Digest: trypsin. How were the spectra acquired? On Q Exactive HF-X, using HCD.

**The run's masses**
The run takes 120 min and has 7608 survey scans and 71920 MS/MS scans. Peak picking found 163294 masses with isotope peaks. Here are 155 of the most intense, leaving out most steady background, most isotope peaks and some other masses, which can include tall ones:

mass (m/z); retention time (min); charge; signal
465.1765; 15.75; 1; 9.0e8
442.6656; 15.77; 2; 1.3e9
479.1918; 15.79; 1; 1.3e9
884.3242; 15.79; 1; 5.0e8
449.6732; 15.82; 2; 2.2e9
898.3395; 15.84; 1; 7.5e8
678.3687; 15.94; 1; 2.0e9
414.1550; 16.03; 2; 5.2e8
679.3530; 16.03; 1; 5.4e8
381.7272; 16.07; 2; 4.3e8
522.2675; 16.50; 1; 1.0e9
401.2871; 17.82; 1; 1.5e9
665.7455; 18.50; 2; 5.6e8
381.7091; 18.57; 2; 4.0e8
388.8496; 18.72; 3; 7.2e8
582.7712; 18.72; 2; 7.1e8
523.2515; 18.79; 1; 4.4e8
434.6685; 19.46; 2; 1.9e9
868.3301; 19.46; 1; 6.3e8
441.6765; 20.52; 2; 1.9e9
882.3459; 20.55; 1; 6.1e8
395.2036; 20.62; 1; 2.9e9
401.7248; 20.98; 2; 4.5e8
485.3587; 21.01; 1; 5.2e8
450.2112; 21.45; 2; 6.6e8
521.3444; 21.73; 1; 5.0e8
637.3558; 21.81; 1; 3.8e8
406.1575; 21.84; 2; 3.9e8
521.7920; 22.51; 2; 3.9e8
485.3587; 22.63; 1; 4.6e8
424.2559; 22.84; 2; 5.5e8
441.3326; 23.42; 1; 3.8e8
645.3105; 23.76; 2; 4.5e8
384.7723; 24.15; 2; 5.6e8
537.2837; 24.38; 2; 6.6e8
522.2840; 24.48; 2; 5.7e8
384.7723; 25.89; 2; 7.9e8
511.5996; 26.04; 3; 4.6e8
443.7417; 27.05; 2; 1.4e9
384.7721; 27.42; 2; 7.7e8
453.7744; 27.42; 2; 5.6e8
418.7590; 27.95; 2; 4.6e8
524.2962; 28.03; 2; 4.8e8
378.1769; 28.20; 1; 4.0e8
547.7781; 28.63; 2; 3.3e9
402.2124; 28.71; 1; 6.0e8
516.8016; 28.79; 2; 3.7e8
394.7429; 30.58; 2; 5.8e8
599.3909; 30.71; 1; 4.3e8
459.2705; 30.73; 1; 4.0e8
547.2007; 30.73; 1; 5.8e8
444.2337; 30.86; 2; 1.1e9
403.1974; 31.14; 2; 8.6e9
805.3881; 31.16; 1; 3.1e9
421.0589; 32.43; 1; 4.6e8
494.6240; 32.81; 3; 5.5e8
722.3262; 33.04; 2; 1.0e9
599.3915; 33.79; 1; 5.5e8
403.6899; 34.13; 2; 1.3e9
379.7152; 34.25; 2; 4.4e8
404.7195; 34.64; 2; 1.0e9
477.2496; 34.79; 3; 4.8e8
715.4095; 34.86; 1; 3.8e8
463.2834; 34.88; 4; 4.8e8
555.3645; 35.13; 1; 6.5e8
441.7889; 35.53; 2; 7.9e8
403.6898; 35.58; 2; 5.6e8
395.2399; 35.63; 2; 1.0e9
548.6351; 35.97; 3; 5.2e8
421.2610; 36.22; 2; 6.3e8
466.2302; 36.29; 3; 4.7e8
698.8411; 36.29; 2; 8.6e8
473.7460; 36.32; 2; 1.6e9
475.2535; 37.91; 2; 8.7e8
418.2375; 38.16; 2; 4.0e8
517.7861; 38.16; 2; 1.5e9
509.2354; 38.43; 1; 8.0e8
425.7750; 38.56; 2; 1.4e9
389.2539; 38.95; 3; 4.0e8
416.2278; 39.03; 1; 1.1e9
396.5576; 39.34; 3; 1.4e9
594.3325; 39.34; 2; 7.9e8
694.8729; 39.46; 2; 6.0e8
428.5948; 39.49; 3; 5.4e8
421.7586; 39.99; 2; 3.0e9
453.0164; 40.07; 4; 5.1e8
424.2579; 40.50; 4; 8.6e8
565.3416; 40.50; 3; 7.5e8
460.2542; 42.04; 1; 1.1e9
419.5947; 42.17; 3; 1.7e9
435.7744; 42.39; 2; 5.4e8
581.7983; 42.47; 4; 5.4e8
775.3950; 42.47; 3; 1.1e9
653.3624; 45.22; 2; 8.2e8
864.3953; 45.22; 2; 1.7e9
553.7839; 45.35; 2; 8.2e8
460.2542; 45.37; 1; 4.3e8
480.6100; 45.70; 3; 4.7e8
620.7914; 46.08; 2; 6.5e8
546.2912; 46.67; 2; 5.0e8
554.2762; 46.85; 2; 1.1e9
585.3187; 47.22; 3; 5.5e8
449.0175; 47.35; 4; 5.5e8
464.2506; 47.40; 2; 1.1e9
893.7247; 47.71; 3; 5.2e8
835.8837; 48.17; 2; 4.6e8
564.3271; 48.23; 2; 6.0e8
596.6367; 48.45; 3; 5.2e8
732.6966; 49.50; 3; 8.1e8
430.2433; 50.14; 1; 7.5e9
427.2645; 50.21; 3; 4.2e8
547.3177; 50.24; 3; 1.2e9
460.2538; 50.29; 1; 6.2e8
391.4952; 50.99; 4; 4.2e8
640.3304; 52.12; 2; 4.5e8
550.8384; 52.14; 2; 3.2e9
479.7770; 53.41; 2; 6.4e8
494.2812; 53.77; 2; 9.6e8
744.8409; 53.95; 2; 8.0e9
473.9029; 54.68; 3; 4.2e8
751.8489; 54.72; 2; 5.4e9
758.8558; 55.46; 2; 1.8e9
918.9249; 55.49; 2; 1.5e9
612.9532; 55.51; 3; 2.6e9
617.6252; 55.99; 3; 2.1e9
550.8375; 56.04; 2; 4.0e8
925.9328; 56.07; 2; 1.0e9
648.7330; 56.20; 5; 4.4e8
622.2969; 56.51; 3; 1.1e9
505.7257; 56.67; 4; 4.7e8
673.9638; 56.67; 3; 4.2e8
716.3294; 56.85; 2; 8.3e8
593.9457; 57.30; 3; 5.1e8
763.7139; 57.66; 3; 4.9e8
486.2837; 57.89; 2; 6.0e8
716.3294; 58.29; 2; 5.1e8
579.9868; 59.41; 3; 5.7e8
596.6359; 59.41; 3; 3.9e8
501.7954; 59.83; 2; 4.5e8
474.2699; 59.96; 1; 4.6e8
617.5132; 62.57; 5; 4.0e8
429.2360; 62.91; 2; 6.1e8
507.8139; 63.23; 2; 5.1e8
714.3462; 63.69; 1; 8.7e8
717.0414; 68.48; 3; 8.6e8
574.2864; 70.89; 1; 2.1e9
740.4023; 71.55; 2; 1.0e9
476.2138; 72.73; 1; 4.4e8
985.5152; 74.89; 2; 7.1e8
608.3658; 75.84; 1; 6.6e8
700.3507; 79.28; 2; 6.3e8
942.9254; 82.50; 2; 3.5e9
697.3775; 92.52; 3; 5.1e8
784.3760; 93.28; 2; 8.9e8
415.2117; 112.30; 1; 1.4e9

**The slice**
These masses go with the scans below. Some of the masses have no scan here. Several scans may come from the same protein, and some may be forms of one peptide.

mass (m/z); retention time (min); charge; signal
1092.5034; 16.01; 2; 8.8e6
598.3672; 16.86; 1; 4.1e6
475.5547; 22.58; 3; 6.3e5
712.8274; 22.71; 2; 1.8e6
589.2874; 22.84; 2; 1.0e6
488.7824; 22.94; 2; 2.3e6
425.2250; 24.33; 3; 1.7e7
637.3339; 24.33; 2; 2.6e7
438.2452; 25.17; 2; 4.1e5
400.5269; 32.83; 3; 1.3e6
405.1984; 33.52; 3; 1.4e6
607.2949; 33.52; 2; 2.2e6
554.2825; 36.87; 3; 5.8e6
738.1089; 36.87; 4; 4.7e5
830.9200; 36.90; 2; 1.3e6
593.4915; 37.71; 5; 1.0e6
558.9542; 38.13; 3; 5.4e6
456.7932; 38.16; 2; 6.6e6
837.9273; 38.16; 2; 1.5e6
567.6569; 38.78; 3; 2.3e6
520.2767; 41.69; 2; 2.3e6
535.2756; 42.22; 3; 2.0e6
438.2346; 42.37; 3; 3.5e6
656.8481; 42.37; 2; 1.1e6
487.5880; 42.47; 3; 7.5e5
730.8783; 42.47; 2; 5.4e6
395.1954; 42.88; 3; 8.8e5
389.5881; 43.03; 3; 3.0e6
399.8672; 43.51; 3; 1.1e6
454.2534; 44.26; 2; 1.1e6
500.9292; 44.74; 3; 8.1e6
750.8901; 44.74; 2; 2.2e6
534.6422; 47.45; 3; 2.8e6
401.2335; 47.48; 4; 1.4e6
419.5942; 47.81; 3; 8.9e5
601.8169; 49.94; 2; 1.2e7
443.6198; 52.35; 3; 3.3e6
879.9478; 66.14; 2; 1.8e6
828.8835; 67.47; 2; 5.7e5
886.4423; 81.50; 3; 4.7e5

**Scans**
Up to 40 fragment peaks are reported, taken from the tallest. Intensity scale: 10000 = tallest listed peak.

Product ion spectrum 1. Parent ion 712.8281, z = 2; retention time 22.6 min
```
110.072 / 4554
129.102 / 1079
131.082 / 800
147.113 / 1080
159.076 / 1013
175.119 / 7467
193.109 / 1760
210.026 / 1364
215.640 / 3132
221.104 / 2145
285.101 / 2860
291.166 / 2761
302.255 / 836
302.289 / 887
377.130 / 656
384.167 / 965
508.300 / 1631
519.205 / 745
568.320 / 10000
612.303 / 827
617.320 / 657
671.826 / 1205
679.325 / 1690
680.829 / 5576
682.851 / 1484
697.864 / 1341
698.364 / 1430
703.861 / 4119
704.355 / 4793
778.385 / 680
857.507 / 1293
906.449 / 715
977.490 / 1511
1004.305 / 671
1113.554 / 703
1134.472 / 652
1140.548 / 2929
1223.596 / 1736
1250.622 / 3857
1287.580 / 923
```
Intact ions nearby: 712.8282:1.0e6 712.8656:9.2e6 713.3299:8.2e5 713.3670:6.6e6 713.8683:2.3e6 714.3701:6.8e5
Fragment annotation: y(1) 147.113, y(3) 291.166, y(7) 679.325, y(8) 778.385, y(9) 906.449, y(10) 977.490, y(11) 1140.548, y(12) 1287.580, b(2) 285.101, b(4) 519.205, b(10) 1134.472, y(1)-H2O 129.102, b(2)-CH4SO 221.104, b(3)-CH4SO 384.167, prec-CH4SO++ 680.829, imm. H 110.072
Rank 1: HM[Oxidation]YAQVTTADGSK, 0.99

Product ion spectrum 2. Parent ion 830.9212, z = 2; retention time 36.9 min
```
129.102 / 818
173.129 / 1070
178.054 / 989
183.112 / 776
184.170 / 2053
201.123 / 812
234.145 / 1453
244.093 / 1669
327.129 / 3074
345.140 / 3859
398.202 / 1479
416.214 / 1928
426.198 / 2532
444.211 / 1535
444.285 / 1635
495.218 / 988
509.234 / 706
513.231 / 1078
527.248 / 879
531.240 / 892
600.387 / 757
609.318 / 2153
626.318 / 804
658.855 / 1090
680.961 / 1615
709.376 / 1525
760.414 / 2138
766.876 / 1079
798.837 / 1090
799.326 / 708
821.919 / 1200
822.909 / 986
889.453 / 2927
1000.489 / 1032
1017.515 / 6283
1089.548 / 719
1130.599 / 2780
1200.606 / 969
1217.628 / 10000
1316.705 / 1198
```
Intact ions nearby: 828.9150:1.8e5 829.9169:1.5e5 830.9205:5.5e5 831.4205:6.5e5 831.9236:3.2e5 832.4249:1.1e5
Fragment annotation: y(2) 234.145, y(4) 444.285, y(5) 600.387, y(6) 760.414, y(7) 889.453, y(8) 1017.515, y(9) 1130.599, y(10) 1217.628, y(10)++ 609.318, y(11) 1316.705, y(11)++ 658.855, y(12)++ 709.376, b(3) 244.093, b(4) 345.140, b(5) 444.211, b(6) 531.240, y(1)-H2O 129.102, y(8)-NH3 1000.489, y(10)-NH3 1200.606, b(4)-H2O 327.129, b(5)-H2O 426.198, b(6)-H2O 513.231, b(7)-H2O 626.318, a(5) 416.214, prec-H2O++ 821.919, internal-TV-CO 173.129, internal-TV-H2O 183.112, internal-TV 201.123
Rank 1: AGDTVSIQEC[Carbamidomethyl]RPLSK, 0.99

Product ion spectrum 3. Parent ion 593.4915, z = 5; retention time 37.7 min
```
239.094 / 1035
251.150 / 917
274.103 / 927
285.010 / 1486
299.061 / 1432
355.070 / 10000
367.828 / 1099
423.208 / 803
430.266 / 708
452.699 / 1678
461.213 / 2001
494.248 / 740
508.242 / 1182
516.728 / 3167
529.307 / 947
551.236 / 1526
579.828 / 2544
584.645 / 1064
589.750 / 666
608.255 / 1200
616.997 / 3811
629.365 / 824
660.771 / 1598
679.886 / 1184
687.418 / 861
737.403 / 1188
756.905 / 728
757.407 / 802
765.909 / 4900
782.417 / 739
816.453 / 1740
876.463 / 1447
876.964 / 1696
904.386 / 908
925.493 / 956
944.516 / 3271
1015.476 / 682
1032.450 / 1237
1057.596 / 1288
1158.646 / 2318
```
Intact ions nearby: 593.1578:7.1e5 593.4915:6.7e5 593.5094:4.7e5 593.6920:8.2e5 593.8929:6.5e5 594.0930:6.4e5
Fragment annotation: y(4) 430.266, y(6) 687.418, y(7) 816.453, y(8) 944.516, y(9) 1057.596, y(9)++ 529.307, y(10) 1158.646, y(10)++ 579.828, y(11)++ 629.365, y(12)++ 679.886, y(13)++ 737.403, y(14)++ 765.909, b(2) 251.150, b(11)++ 660.771, y(14)-H2O++ 756.905, y(14)-NH3++ 757.407, internal-GDT 274.103
Rank 1: IHAHD[Methyl]ESNQC[Carbamidomethyl]NIGDTVTIQETRPVSK, 0.30; IHAHDE[Methyl]SNQC[Carbamidomethyl]NIGDTVTIQETRPVSK, 0.30; IHAHDESNQC[Carbamidomethyl]NIGD[Methyl]TVTIQETRPVSK, 0.25
The peaks do not settle the modification site.

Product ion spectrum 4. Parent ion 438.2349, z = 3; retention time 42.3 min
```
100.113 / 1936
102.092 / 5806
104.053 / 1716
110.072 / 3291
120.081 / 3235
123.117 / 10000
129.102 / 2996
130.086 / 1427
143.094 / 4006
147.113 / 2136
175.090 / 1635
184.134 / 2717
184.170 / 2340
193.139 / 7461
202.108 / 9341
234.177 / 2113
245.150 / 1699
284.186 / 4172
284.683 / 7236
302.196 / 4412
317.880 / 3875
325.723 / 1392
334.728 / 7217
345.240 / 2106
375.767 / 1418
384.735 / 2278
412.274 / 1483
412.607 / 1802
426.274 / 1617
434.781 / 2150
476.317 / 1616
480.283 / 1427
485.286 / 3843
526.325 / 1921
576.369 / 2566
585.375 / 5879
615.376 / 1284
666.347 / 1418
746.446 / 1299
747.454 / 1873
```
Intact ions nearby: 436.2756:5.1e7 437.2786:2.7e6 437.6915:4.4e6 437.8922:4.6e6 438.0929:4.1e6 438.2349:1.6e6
Fragment annotation: y(1) 147.113, y(4) 480.283, y(6) 666.347, y(1)-H2O 129.102, y(1)-NH3 130.086, imm. F 120.081
Rank 1: ANKVSFGEYGLK, 0.90

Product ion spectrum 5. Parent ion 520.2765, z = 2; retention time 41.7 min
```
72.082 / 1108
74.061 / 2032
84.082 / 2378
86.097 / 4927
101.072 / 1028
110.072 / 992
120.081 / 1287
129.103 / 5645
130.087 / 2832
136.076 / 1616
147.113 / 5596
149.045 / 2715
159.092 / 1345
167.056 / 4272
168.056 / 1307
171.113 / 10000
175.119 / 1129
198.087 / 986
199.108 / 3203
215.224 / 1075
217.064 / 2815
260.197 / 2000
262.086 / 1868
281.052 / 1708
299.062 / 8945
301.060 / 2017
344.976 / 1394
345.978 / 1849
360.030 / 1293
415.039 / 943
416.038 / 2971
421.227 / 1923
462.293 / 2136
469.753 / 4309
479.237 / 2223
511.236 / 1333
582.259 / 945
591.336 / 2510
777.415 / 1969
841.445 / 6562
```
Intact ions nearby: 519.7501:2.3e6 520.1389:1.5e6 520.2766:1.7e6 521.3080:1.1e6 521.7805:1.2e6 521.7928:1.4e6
Fragment annotation: y(1) 147.113, y(2) 260.197, y(7) 841.445, y(7)++ 421.227, y(8)++ 469.753, b(2) 199.108, y(1)-H2O 129.103, y(1)-NH3 130.087, a(1) 74.061, a(2) 171.113, internal-PASYY 582.259, imm. K-NH3 84.082, imm. L/I 86.097, imm. Y 136.076
Rank 1: TPPASYYLK, 0.99

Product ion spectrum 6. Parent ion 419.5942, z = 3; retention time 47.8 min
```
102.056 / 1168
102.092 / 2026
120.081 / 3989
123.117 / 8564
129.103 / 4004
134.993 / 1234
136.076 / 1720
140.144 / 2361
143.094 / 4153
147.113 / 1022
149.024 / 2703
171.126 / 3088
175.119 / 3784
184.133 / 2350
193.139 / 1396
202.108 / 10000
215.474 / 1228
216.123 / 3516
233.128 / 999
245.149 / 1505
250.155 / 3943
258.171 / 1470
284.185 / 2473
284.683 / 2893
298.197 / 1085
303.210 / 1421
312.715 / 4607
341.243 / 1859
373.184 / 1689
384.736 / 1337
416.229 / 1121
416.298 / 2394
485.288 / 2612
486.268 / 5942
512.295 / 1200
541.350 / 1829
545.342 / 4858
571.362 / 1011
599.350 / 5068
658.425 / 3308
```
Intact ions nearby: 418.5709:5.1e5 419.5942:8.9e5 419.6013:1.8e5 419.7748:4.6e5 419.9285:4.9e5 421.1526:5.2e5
Fragment annotation: y(1) 175.119, y(3) 416.298, y(4) 545.342, y(5) 658.425, b(3) 373.184, b(4) 486.268, b(5) 599.350, imm. E 102.056
Rank 1: RDTLLLELKR, 0.99

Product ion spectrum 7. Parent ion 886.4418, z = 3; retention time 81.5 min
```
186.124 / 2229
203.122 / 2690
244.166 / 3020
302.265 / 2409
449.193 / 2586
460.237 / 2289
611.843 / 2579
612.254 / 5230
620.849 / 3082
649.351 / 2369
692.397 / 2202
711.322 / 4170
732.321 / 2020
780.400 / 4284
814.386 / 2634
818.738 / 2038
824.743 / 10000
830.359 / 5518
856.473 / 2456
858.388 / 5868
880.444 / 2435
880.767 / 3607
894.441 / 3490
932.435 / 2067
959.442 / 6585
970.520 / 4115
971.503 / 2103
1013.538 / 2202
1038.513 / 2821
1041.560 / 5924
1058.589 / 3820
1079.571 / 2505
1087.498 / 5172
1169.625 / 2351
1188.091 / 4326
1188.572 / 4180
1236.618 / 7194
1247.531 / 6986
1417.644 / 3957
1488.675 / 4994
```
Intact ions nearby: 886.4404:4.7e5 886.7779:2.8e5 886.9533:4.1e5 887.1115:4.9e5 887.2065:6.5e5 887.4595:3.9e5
Fragment annotation: y(2) 244.166, y(12) 1188.572, y(22)++ 1087.498, b(11) 1169.625, prec-H2O+++ 880.444, prec-NH3+++ 880.767
Rank 1: VILASDPETDKAAASMNVAVGSGNDPK, 0.30

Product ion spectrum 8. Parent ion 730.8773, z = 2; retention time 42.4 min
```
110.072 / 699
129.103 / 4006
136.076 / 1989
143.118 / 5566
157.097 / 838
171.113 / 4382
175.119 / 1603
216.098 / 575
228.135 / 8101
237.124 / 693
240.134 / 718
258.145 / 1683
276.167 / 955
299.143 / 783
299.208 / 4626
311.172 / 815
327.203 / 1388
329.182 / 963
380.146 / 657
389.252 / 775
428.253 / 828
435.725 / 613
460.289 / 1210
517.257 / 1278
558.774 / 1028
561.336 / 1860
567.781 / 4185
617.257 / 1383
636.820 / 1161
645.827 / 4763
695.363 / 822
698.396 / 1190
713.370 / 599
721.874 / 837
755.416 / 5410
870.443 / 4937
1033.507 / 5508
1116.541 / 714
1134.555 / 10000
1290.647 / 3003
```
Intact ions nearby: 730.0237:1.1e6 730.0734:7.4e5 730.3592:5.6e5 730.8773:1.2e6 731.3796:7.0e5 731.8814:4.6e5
Fragment annotation: y(1) 175.119, y(2) 276.167, y(3) 389.252, y(4) 460.289, y(5) 561.336, y(6) 698.396, y(7) 755.416, y(8) 870.443, y(8)++ 435.725, y(9) 1033.507, y(9)++ 517.257, y(10) 1134.555, y(10)++ 567.781, y(12) 1290.647, y(12)++ 645.827, y(13)++ 695.363, b(2) 171.113, b(3) 228.135, b(4) 327.203, b(5) 428.253, y(10)-H2O 1116.541, y(10)-H2O++ 558.774, y(12)-H2O++ 636.820, a(2) 143.118, a(4) 299.208, prec-H2O++ 721.874, internal-VG-CO 129.103, internal-VG 157.097, internal-GVT-H2O 240.134, internal-GVT 258.145, internal-TYD 380.146, imm. H 110.072, imm. Y 136.076
Rank 1: AVGVTYDGHTALTR, 0.99

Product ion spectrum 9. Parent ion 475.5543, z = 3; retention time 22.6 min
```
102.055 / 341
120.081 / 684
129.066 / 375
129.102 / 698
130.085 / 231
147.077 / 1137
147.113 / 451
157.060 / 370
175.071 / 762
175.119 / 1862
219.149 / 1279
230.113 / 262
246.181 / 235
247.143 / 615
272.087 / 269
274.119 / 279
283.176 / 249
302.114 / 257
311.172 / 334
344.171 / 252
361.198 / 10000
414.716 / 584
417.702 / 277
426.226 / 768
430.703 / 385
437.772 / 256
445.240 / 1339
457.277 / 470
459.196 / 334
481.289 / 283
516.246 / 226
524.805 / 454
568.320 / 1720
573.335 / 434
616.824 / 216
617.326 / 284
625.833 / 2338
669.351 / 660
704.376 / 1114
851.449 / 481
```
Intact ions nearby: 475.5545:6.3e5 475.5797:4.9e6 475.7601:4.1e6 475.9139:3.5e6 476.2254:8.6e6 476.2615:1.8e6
Fragment annotation: y(1) 147.113, y(1)-H2O 129.102, y(1)-NH3 130.085, y(5)-H2O++ 230.113
Rank 1: HM[Oxidation]YAQVTTADGSK, 0.60; TSNETMGLETWR, 0.05
More than one sequence is compatible with the scan.

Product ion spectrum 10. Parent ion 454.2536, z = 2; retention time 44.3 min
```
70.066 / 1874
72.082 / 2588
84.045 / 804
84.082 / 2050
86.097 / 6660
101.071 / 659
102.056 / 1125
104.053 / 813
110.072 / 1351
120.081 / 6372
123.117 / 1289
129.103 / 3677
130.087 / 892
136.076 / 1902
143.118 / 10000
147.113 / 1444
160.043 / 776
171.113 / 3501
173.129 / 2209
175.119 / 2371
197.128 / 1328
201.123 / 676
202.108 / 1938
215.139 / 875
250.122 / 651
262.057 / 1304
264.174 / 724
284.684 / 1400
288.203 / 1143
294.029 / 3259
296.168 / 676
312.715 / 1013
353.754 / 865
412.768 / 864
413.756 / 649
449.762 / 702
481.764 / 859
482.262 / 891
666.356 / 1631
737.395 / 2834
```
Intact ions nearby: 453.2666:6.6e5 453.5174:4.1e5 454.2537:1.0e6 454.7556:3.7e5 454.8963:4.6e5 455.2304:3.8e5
Fragment annotation: y(1) 175.119, y(6) 666.356, y(7) 737.395, b(2) 171.113, y(5)-H2O++ 296.168, a(2) 143.118, internal-TV-CO 173.129, internal-TV 201.123, imm. V 72.082, imm. L/I 86.097, imm. F 120.081
Rank 1: GIAGSFTVR, 0.40

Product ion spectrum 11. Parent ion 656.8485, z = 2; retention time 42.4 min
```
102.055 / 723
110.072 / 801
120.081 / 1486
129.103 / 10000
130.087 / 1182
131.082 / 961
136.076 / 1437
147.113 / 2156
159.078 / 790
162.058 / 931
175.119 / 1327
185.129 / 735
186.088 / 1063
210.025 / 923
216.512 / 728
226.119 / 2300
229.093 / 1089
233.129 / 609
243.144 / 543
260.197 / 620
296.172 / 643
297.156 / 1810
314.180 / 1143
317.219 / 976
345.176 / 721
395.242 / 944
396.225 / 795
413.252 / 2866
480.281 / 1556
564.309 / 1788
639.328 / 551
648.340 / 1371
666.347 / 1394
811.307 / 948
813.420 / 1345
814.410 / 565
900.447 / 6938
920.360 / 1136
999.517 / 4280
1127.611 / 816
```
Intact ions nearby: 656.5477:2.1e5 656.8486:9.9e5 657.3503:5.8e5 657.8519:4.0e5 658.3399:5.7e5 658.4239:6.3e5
Same neutral mass as scan 4, in a different charge state and at about the same time. Shared peaks include that scan's y(1), y(4) and y(6).
Fragment annotation: y(1) 147.113, y(2) 260.197, y(3) 317.219, y(4) 480.281, y(6) 666.347, y(7) 813.420, y(8) 900.447, y(9) 999.517, y(10) 1127.611, y(10)++ 564.309, b(2) 186.088, b(3) 314.180, b(4) 413.252, y(1)-H2O 129.103, y(1)-NH3 130.087, b(3)-H2O 296.172, b(3)-NH3 297.156, b(4)-H2O 395.242, b(4)-NH3 396.225, prec-NH3++ 648.340, internal-NK 243.144, imm. E 102.055, imm. F 120.081, imm. Y 136.076
Rank 1: ANKVSFGEYGLK, 0.99

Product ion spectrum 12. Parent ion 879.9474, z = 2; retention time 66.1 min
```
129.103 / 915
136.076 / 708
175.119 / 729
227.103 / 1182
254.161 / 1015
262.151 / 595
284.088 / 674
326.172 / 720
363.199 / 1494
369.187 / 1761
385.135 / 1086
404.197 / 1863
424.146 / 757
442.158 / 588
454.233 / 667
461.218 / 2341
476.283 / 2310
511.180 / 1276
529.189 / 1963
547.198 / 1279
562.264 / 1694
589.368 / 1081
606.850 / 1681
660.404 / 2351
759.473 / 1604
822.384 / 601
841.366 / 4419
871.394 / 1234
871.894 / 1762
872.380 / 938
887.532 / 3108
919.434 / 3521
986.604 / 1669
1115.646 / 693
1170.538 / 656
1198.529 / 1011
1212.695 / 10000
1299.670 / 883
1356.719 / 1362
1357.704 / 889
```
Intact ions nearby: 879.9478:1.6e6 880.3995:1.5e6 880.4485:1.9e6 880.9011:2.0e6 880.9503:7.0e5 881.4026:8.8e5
Fragment annotation: y(3) 363.199, y(4) 476.283, y(5) 589.368, y(6) 660.404, y(7) 759.473, y(8) 887.532, y(9) 986.604, y(10) 1115.646, y(11) 1212.695, y(11)++ 606.850, b(6) 547.198, b(12) 1170.538, b(3)-H2O 284.088, b(4)-H2O 385.135, b(5)-H2O 442.158, b(6)-H2O 529.189, internal-PE 227.103, internal-PEV 326.172, internal-PEVQ 454.233
Rank 1: EGDTGSPEVQVAILSSR[Methyl], 0.99

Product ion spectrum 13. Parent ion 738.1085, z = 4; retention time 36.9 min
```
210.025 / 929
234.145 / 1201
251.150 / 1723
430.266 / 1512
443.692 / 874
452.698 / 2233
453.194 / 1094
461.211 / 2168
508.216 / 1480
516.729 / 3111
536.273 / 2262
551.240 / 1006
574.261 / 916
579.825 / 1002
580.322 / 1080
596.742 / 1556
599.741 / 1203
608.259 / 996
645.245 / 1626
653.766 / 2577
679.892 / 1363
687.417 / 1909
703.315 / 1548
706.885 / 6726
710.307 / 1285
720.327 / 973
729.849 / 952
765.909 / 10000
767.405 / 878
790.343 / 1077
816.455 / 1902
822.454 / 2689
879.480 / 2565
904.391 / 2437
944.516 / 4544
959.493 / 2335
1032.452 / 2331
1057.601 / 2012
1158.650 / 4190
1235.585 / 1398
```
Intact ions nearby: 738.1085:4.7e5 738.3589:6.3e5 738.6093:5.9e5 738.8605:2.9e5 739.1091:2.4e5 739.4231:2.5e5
Fragment annotation: y(2) 234.145, y(4) 430.266, y(6) 687.417, y(7) 816.455, y(8) 944.516, y(9) 1057.601, y(10) 1158.650, y(10)++ 579.825, y(12)++ 679.892, y(14)++ 765.909, y(15)++ 822.454, y(16)++ 879.480, y(17)++ 959.493, b(2) 251.150, b(6) 703.315, b(7) 790.343, b(8) 904.391, b(8)++ 452.698, b(9) 1032.452, b(9)++ 516.729, b(10)++ 596.742, b(11)++ 653.766, b(12)++ 710.307, b(8)-H2O++ 443.692, b(9)-NH3++ 508.216, y(10)++ M+1 580.322
Rank 1: IHAHDESNQC[Carbamidomethyl]NIGDTVTIQETRPVSK, 0.99

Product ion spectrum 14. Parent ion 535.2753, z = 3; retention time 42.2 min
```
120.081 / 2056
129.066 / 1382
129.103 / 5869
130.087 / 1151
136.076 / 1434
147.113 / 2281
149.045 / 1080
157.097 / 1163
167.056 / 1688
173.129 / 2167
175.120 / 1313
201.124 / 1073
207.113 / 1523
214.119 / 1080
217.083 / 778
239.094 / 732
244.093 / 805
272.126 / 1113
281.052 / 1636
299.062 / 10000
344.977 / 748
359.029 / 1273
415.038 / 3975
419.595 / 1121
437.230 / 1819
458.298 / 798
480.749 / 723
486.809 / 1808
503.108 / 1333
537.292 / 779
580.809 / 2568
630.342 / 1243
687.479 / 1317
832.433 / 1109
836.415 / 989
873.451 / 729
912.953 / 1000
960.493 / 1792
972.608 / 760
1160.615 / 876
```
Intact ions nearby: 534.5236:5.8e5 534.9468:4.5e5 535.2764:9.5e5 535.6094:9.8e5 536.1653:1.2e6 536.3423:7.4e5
Relative to scan 2, the neutral mass is about 57.02 Da lighter. Shared peaks include scan 2's b(3). Moved by the same mass, divided by the ion's charge: that scan's y(7) to 832.433, y(8) to 960.493, y(10) to 1160.615, y(10)++ to 580.809, y(11)++ to 630.342.
Fragment annotation: y(1) 147.113, y(7) 832.433, y(8) 960.493, y(8)++ 480.749, y(9)++ 537.292, y(10) 1160.615, y(10)++ 580.809, y(11)++ 630.342, b(2) 129.066, b(3) 244.093, y(1)-H2O 129.103, y(1)-NH3 130.087
Rank 1: AGDTVSIQECRPLSK, 0.99

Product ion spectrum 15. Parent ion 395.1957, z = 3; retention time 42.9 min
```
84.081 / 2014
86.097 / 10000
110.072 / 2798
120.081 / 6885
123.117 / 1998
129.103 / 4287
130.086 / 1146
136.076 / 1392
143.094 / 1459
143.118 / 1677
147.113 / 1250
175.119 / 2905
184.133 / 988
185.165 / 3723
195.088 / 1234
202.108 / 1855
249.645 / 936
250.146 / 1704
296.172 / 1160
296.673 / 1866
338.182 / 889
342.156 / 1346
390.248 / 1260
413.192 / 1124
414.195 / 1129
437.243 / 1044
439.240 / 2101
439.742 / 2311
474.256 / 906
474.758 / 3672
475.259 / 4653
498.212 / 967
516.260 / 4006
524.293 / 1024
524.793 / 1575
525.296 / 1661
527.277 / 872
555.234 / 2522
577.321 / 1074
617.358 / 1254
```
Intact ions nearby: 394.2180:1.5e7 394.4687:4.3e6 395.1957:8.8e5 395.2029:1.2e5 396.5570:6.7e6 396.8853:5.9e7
Fragment annotation: y(1) 175.119, y(2) 338.182, y(3) 498.212, y(4) 555.234, b(4) 516.260, imm. L/I 86.097, imm. Y 136.076
Rank 1: RLMDLGC[Carbamidomethyl]YR, 0.99

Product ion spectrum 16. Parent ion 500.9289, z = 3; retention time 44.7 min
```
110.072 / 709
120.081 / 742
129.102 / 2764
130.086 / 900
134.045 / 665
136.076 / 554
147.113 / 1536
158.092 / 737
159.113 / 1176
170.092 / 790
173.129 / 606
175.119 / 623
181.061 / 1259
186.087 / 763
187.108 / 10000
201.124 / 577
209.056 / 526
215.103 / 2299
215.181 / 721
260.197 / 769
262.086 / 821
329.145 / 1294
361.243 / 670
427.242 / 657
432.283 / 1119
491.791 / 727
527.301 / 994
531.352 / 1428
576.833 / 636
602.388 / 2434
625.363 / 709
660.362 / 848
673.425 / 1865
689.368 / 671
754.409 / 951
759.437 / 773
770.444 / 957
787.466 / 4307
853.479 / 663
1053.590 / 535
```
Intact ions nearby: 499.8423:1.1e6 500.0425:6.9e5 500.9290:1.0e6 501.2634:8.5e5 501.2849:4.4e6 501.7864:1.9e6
Fragment annotation: y(1) 147.113, y(2) 260.197, y(5) 625.363, y(6) 754.409, y(7) 853.479, y(7)++ 427.242, y(9) 1053.590, y(9)++ 527.301, y(10)++ 576.833, b(2) 262.086, y(1)-H2O 129.102, y(1)-NH3 130.086, imm. H 110.072
Rank 1: NM[Oxidation]SVSLVEHEVIK, 0.99
Probable second peptide in the scan: DVNAAVATIK [z=2] - b(2) 215.103, b(3) 329.145, y(3) 361.243, y(4) 432.283, y(5) 531.352, y(6) 602.388, y(7) 673.425, y(8) 787.466

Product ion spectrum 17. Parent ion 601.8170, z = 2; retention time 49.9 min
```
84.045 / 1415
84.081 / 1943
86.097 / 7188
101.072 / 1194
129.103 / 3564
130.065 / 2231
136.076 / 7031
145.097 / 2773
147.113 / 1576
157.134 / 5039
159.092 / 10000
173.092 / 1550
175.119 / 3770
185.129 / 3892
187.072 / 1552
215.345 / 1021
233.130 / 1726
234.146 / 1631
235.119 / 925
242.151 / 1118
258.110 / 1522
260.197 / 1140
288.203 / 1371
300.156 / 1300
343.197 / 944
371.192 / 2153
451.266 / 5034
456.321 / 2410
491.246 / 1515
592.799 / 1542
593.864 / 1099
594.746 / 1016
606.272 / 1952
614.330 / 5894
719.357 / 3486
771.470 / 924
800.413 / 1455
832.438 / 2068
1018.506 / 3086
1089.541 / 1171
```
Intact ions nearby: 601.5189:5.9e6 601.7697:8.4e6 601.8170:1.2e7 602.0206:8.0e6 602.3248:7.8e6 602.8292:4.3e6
Fragment annotation: y(1) 147.113, y(2) 234.146, y(5) 491.246, y(6) 606.272, y(7) 719.357, y(8) 832.438, y(10) 1018.506, y(11) 1089.541, b(2) 185.129, b(3) 242.151, b(4) 371.192, y(1)-H2O 129.103, a(2) 157.134, a(4) 343.197, internal-AGE 258.110, internal-GEI 300.156, imm. E-H2O 84.045, imm. K-NH3 84.081, imm. L/I 86.097
Rank 1: LAGEILDAADSK, 0.99

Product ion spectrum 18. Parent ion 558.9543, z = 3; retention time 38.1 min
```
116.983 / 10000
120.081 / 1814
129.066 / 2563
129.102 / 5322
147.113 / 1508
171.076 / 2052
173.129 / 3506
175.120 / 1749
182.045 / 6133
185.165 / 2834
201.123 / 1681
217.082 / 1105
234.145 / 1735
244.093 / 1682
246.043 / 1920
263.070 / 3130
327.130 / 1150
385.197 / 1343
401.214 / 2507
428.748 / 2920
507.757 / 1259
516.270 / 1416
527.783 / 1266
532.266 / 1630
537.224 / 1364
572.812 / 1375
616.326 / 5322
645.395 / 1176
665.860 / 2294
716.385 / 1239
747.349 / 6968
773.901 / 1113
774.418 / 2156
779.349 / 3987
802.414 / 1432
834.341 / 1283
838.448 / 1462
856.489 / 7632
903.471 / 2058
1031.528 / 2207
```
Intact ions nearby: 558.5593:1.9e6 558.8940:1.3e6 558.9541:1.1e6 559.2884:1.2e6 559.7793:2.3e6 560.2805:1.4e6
Compared with scan 2, the neutral mass is about 14.01 Da heavier. The peaks in common include scan 2's b(3) and y(2). Moved by the same mass, divided by the ion's charge: scan 2's y(7) to 903.471, y(8) to 1031.528, y(10)++ to 616.326, y(11)++ to 665.860, y(12)++ to 716.385.
Fragment annotation: y(1) 147.113, y(2) 234.145, y(7) 903.471, y(8) 1031.528, y(8)++ 516.270, y(9)++ 572.812, y(10)++ 616.326, y(11)++ 665.860, y(12)++ 716.385, y(13)++ 773.901, y(14)++ 802.414, b(2) 129.066, b(3) 244.093, y(1)-H2O 129.102, y(8)-NH3++ 507.757, b(4)-H2O 327.130
Rank 1: AGDTVSIQEC[Carbamidomethyl]R[Methyl]PLSK, 0.99

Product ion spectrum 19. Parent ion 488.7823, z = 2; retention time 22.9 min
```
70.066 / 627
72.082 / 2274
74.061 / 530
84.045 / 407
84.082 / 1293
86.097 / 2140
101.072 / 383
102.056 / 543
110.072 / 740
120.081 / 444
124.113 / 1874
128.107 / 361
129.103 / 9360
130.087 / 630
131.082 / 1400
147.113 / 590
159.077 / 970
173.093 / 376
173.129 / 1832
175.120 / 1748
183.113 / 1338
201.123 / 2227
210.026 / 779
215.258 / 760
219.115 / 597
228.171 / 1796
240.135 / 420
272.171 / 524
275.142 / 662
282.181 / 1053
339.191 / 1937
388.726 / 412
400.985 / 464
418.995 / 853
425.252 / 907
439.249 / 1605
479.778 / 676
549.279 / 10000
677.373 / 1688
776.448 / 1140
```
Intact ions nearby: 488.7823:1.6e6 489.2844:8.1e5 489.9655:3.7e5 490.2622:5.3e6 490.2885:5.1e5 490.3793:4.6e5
Fragment annotation: y(1) 175.120, y(5) 549.279, y(5)++ 275.142, y(6) 677.373, y(6)++ 339.191, y(7) 776.448, y(7)++ 388.726, y(8)++ 439.249, b(2) 201.123, b(2)-H2O 183.113, b(3)-H2O 282.181, a(2) 173.129, prec-H2O++ 479.778, internal-VK 228.171, imm. P 70.066, imm. V 72.082, imm. T 74.061, imm. K-NH3 84.082
Rank 1: VTVKPGYGR, 0.90

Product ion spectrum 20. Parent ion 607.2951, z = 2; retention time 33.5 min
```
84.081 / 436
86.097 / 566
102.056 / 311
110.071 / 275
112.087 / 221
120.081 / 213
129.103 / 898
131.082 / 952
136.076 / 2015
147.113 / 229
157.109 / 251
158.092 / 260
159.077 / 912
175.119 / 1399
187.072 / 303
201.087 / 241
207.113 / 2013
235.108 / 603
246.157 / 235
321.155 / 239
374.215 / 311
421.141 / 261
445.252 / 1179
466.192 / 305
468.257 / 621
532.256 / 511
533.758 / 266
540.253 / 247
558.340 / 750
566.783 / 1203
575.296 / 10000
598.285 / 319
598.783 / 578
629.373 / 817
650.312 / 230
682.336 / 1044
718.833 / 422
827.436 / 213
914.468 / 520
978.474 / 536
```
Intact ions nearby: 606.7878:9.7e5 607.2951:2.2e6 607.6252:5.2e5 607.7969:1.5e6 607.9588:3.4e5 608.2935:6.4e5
Fragment annotation: y(1) 175.119, y(5) 682.336, b(4) 532.256, y(1)-H2O 157.109, y(1)-NH3 158.092, y(2)-NH3 321.155, b(4)-CH4SO 468.257, prec-CH4SO++ 575.296, prec-H2O++ 598.285, prec-NH3++ 598.783, imm. L/I 86.097, imm. R-NH3 112.087, imm. Y 136.076
Rank 1: RLM[Oxidation]DLGC[Propionamide]YR, 0.40

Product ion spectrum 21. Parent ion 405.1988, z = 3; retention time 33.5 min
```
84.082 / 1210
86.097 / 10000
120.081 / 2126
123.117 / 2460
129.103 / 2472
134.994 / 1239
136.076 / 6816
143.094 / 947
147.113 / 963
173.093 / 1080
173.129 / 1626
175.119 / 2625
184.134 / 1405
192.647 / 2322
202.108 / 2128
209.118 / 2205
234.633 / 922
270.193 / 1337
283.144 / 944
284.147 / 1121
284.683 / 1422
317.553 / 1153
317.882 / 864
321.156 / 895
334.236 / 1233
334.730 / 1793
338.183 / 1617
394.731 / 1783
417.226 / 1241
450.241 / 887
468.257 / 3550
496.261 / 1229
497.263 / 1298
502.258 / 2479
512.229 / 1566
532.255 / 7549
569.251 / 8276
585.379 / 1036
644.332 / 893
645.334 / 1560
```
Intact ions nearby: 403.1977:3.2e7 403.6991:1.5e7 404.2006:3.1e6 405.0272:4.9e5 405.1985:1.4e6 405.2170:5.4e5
Fragment annotation: y(3) 512.229, y(4) 569.251, b(2) 270.193, b(3) 417.226, b(3)++ 209.118, b(4) 532.255, b(5) 645.334, b(4)-CH4SO 468.257, imm. L/I 86.097, imm. Y 136.076
Rank 1: RLM[Oxidation]DLGC[Carbamidomethyl]YR[Methyl], 0.99

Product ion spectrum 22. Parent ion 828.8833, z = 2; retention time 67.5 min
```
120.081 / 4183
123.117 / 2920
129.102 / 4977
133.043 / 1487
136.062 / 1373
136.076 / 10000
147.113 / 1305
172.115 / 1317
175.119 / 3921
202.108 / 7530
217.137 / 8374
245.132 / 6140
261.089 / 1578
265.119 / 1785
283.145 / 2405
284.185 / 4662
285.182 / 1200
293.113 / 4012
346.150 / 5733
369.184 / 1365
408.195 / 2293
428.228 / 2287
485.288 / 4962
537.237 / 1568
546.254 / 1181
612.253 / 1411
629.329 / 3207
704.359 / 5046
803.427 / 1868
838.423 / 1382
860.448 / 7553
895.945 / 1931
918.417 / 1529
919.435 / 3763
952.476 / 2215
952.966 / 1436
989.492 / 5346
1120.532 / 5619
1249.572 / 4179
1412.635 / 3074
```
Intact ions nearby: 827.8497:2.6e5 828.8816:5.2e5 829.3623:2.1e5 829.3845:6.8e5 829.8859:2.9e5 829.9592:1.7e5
Fragment annotation: y(1) 175.119, y(10) 1120.532, y(11) 1249.572, y(12) 1412.635, b(2) 245.132, b(3) 408.195, b(4) 537.237, a(2) 217.137, imm. Y 136.076
Rank 1: MLYEM[Oxidation]EGVAEEIAR, 0.90

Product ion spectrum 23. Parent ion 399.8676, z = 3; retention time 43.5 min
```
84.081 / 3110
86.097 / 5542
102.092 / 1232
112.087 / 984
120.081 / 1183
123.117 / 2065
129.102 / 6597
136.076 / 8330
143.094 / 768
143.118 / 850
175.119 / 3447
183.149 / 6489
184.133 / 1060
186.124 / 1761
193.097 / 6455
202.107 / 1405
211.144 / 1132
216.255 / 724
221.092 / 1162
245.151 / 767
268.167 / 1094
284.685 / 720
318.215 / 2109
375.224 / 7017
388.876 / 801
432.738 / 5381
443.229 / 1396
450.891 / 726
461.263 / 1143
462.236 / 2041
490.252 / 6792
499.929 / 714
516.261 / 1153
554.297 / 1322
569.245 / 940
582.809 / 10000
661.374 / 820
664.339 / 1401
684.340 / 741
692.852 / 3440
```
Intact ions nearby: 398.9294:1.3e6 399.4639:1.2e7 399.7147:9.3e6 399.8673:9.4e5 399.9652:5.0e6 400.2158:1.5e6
Fragment annotation: y(1) 175.119, y(4) 569.245, b(4) 516.261, imm. L/I 86.097, imm. R-NH3 112.087, imm. Y 136.076
Rank 1: RLMDLGC[Propionamide]YR, 0.35

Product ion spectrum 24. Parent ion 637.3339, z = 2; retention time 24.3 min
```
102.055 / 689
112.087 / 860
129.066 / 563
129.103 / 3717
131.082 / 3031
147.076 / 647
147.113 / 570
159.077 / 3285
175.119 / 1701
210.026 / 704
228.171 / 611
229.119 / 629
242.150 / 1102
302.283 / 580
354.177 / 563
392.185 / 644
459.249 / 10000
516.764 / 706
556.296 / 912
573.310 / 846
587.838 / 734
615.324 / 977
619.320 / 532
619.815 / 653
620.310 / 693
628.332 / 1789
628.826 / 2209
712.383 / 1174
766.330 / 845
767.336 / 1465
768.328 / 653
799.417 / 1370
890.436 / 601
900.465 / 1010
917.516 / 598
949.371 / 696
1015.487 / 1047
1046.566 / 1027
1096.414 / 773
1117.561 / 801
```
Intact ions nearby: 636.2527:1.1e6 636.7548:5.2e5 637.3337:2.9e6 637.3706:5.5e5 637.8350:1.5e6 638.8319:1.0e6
Fragment annotation: y(1) 175.119, y(8)++ 459.249, y(9)++ 516.764, y(10)++ 573.310, b(2) 129.066, b(3) 242.150, y(4)-NH3 556.296, y(6)-NH3 712.383, y(7)-NH3 799.417, y(8)-NH3 900.465, y(9)-NH3 1015.487, prec-H2O++ 628.332, prec-NH3++ 628.826, internal-LD 229.119, imm. R-NH3 112.087
Rank 1: GALDTSGVQNRR, 0.90

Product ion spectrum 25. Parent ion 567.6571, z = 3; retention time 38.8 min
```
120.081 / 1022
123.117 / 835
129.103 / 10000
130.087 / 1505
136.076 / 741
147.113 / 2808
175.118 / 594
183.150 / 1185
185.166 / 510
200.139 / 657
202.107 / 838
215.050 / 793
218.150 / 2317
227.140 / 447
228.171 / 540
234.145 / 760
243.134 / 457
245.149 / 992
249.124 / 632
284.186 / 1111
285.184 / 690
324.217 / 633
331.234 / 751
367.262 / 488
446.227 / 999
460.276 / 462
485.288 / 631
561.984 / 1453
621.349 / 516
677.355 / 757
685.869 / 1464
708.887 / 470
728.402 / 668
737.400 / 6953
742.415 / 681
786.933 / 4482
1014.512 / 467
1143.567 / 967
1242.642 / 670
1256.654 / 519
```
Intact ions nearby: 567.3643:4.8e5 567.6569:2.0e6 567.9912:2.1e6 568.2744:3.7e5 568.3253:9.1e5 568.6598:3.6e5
Fragment annotation: y(1) 147.113, y(2) 218.150, y(3) 331.234, y(4) 460.276, y(12)++ 708.887, y(13)++ 737.400, y(14)++ 786.933, b(2) 228.171, b(11)++ 621.349, b(12)++ 685.869, b(13)++ 742.415, y(1)-H2O 129.103, y(1)-NH3 130.087, y(2)-H2O 200.139, y(13)-H2O++ 728.402, b(12)-NH3++ 677.355, prec-NH3+++ 561.984, internal-LE 243.134
Rank 1: KVGTVTREQLEEIAK, 0.99

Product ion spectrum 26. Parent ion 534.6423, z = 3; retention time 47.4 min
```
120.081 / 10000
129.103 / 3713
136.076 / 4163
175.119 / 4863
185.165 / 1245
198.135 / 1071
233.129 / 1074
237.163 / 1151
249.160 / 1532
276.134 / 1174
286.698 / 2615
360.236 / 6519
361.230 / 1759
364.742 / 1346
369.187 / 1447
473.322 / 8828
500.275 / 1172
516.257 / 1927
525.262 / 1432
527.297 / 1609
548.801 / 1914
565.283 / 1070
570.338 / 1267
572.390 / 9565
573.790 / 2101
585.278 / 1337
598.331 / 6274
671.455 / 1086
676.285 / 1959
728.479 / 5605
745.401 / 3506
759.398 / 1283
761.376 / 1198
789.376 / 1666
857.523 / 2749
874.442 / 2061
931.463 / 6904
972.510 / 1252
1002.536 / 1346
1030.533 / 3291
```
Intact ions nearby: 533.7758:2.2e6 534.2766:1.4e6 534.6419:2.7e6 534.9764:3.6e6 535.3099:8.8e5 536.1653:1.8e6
Fragment annotation: y(1) 175.119, y(3) 360.236, y(4) 473.322, y(4)++ 237.163, y(5) 572.390, y(5)++ 286.698, y(6) 671.455, y(7) 728.479, y(7)++ 364.742, y(8) 857.523, b(4) 527.297, b(5) 598.331, b(6) 745.401, b(7) 874.442, b(8) 931.463, b(9) 1030.533, a(5) 570.338, a(9) 1002.536, imm. F 120.081
Rank 1: ERLQAFEGVVIGKR, 0.99

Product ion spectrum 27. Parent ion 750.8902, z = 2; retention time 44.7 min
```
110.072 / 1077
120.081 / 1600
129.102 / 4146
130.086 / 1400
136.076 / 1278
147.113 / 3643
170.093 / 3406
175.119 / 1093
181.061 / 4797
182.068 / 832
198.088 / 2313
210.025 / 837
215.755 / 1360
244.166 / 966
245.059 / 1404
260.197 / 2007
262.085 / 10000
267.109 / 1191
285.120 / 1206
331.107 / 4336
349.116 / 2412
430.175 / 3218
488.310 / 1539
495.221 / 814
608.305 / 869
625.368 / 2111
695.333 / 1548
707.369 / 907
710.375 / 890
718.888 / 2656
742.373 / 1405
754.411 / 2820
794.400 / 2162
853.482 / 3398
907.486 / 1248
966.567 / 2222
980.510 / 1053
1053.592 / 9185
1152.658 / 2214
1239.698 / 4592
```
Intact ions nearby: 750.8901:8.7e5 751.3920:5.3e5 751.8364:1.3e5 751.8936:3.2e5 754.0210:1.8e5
The same neutral mass as scan 16, in a different charge state and at about the same time. The peaks in common include that scan's b(2), y(1), y(2), y(5), y(6), y(7) and y(9).
Fragment annotation: y(1) 147.113, y(2) 260.197, y(4) 488.310, y(5) 625.368, y(6) 754.411, y(7) 853.482, y(8) 966.567, y(9) 1053.592, y(10) 1152.658, y(11) 1239.698, b(2) 262.085, b(3) 349.116, y(1)-H2O 129.102, y(1)-NH3 130.086, b(2)-CH4SO 198.088, b(2)-NH3 245.059, b(3)-CH4SO 285.120, b(3)-H2O 331.107, b(4)-H2O 430.175, prec-CH4SO++ 718.888, prec-NH3++ 742.373, internal-EH 267.109, internal-VEHE 495.221, imm. H 110.072
Rank 1: NM[Oxidation]SVSLVEHEVIK, 0.99

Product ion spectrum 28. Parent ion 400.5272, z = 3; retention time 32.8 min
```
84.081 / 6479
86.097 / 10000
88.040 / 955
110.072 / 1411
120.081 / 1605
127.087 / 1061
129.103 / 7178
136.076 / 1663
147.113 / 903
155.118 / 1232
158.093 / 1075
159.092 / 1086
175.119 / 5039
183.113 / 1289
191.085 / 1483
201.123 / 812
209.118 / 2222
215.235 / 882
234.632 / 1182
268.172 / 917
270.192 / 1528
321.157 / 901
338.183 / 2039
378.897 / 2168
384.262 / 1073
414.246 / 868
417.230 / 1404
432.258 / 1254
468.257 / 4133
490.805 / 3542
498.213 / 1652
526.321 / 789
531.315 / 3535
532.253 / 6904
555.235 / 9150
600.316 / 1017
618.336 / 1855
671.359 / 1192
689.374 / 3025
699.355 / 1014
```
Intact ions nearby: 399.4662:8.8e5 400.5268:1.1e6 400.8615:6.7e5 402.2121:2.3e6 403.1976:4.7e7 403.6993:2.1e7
Relative to scan 21, this peptide measures about 14.01 Da lighter. Recurring here: that scan's b(2), b(3), b(3)++ and b(4). Shifted by that mass: that scan's y(3) to 498.213, y(4) to 555.235.
Fragment annotation: y(1) 175.119, y(2) 338.183, y(3) 498.213, y(4) 555.235, b(2) 270.192, b(3) 417.230, b(3)++ 209.118, b(4) 532.253, y(1)-NH3 158.093, y(2)-NH3 321.157, b(2)-NH3++ 127.087, b(4)-CH4SO 468.257, imm. L/I 86.097, imm. D 88.040, imm. Y 136.076
Rank 1: RLM[Oxidation]DLGC[Carbamidomethyl]YR, 0.99

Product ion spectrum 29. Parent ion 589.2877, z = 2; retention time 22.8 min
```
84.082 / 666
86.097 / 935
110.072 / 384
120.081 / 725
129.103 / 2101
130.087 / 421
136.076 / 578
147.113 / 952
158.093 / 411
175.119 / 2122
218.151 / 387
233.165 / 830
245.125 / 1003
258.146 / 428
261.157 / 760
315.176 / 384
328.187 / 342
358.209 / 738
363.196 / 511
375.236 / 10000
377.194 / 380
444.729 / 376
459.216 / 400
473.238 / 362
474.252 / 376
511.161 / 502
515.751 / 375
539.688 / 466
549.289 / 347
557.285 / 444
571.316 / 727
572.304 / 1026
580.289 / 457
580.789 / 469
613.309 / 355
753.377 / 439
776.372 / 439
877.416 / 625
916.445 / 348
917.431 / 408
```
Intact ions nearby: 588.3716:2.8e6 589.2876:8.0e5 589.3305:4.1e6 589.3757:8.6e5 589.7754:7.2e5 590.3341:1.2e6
Fragment annotation: y(1) 147.113, y(8) 917.431, y(8)++ 459.216, y(9)++ 515.751, b(2) 261.157, y(1)-H2O 129.103, y(1)-NH3 130.087, a(2) 233.165, prec-CH4SO++ 557.285, prec-H2O++ 580.289, imm. K-NH3 84.082, imm. L/I 86.097, imm. H 110.072, imm. F 120.081, prec-H2O++ M+1 580.789
Rank 1: FINHVM[Oxidation]ESGK, 0.90

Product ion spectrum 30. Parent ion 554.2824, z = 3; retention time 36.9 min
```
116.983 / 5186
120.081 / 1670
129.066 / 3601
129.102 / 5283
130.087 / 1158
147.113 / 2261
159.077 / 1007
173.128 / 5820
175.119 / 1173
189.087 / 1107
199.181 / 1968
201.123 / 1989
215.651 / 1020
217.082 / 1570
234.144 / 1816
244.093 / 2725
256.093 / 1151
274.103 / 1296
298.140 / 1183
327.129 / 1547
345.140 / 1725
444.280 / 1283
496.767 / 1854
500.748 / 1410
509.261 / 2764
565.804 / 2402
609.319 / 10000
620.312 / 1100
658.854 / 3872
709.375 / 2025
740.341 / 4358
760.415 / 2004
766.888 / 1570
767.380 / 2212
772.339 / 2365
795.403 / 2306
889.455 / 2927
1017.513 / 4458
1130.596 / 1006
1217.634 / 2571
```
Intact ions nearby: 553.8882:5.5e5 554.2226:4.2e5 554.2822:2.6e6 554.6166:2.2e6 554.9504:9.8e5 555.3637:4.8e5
The same neutral mass as scan 2, at another charge and at about the same time. Shared peaks include that scan's y(6), y(7), y(8), y(9), y(10), y(10)++, y(11)++ and y(12)++.
Fragment annotation: y(1) 147.113, y(2) 234.144, y(4) 444.280, y(6) 760.415, y(7) 889.455, y(8) 1017.513, y(8)++ 509.261, y(9) 1130.596, y(9)++ 565.804, y(10) 1217.634, y(10)++ 609.319, y(11)++ 658.854, y(12)++ 709.375, y(13)++ 766.888, y(14)++ 795.403, b(2) 129.066, b(3) 244.093, b(4) 345.140, y(1)-H2O 129.102, y(1)-NH3 130.087, y(8)-NH3++ 500.748, b(4)-H2O 327.129, internal-TV-CO 173.128, internal-DT-CO 189.087, internal-TV 201.123, internal-DT 217.082, internal-GDT-H2O 256.093, internal-GDT 274.103
Rank 1: AGDTVSIQEC[Carbamidomethyl]RPLSK, 0.99

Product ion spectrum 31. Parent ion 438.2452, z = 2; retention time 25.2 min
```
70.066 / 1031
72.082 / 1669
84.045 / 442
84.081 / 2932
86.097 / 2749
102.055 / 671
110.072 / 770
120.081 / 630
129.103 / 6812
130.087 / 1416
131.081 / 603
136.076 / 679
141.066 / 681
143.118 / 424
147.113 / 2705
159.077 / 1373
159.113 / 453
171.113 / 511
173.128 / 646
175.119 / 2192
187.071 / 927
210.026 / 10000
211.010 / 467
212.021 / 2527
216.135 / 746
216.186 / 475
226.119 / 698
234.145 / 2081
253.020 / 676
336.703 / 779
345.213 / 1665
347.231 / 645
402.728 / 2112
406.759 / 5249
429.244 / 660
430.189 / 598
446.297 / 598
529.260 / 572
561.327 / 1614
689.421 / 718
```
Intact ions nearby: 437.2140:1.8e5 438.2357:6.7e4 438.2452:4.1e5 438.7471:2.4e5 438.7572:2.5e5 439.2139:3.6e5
Fragment annotation: y(1) 147.113, y(2) 234.145, y(3) 347.231, y(4) 446.297, y(5) 561.327, y(6) 689.421, y(6)++ 345.213, y(7)++ 402.728, b(2) 187.071, b(4) 430.189, b(5) 529.260, y(1)-H2O 129.103, y(1)-NH3 130.087, y(2)-H2O 216.135, y(6)-NH3++ 336.703, a(2) 159.077, prec-H2O++ 429.244, imm. V 72.082, imm. K-NH3 84.081, imm. L/I 86.097
Rank 1: ADKDVLSK, 0.99

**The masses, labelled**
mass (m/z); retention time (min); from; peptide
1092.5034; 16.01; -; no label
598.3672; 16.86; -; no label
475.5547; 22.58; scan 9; HM[Oxidation]YAQVTTADGSK (uncertain)
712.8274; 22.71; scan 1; HM[Oxidation]YAQVTTADGSK
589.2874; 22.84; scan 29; FINHVM[Oxidation]ESGK
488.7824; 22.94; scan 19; VTVKPGYGR
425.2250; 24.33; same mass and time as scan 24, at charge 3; GALDTSGVQNRR
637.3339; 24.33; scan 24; GALDTSGVQNRR
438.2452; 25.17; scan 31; ADKDVLSK
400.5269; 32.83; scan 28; RLM[Oxidation]DLGC[Carbamidomethyl]YR
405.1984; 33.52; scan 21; RLM[Oxidation]DLGC[Carbamidomethyl]YR[Methyl]
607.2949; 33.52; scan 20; RLM[Oxidation]DLGC[Propionamide]YR (only a guess)
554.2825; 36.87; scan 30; AGDTVSIQEC[Carbamidomethyl]RPLSK
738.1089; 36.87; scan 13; IHAHDESNQC[Carbamidomethyl]NIGDTVTIQETRPVSK
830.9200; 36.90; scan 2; AGDTVSIQEC[Carbamidomethyl]RPLSK
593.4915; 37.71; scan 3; IHAHD[Methyl]ESNQC[Carbamidomethyl]NIGDTVTIQETRPVSK (site uncertain)
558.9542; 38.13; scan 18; AGDTVSIQEC[Carbamidomethyl]R[Methyl]PLSK
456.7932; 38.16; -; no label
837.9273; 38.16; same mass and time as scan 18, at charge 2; AGDTVSIQEC[Carbamidomethyl]R[Methyl]PLSK
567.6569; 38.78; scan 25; KVGTVTREQLEEIAK
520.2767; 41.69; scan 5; TPPASYYLK
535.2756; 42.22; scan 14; AGDTVSIQECRPLSK
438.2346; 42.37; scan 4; ANKVSFGEYGLK
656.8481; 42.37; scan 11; ANKVSFGEYGLK
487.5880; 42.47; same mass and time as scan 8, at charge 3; AVGVTYDGHTALTR
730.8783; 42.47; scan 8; AVGVTYDGHTALTR
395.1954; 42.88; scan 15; RLMDLGC[Carbamidomethyl]YR
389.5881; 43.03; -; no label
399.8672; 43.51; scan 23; RLMDLGC[Propionamide]YR (only a guess)
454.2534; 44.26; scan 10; GIAGSFTVR (only a guess)
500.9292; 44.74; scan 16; NM[Oxidation]SVSLVEHEVIK
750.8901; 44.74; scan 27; NM[Oxidation]SVSLVEHEVIK
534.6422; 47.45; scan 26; ERLQAFEGVVIGKR
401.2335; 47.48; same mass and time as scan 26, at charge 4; ERLQAFEGVVIGKR
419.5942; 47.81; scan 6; RDTLLLELKR
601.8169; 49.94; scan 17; LAGEILDAADSK
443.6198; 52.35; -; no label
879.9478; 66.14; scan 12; EGDTGSPEVQVAILSSR[Methyl]
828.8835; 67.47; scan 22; MLYEM[Oxidation]EGVAEEIAR
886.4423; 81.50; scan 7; VILASDPETDKAAASMNVAVGSGNDPK (only a guess)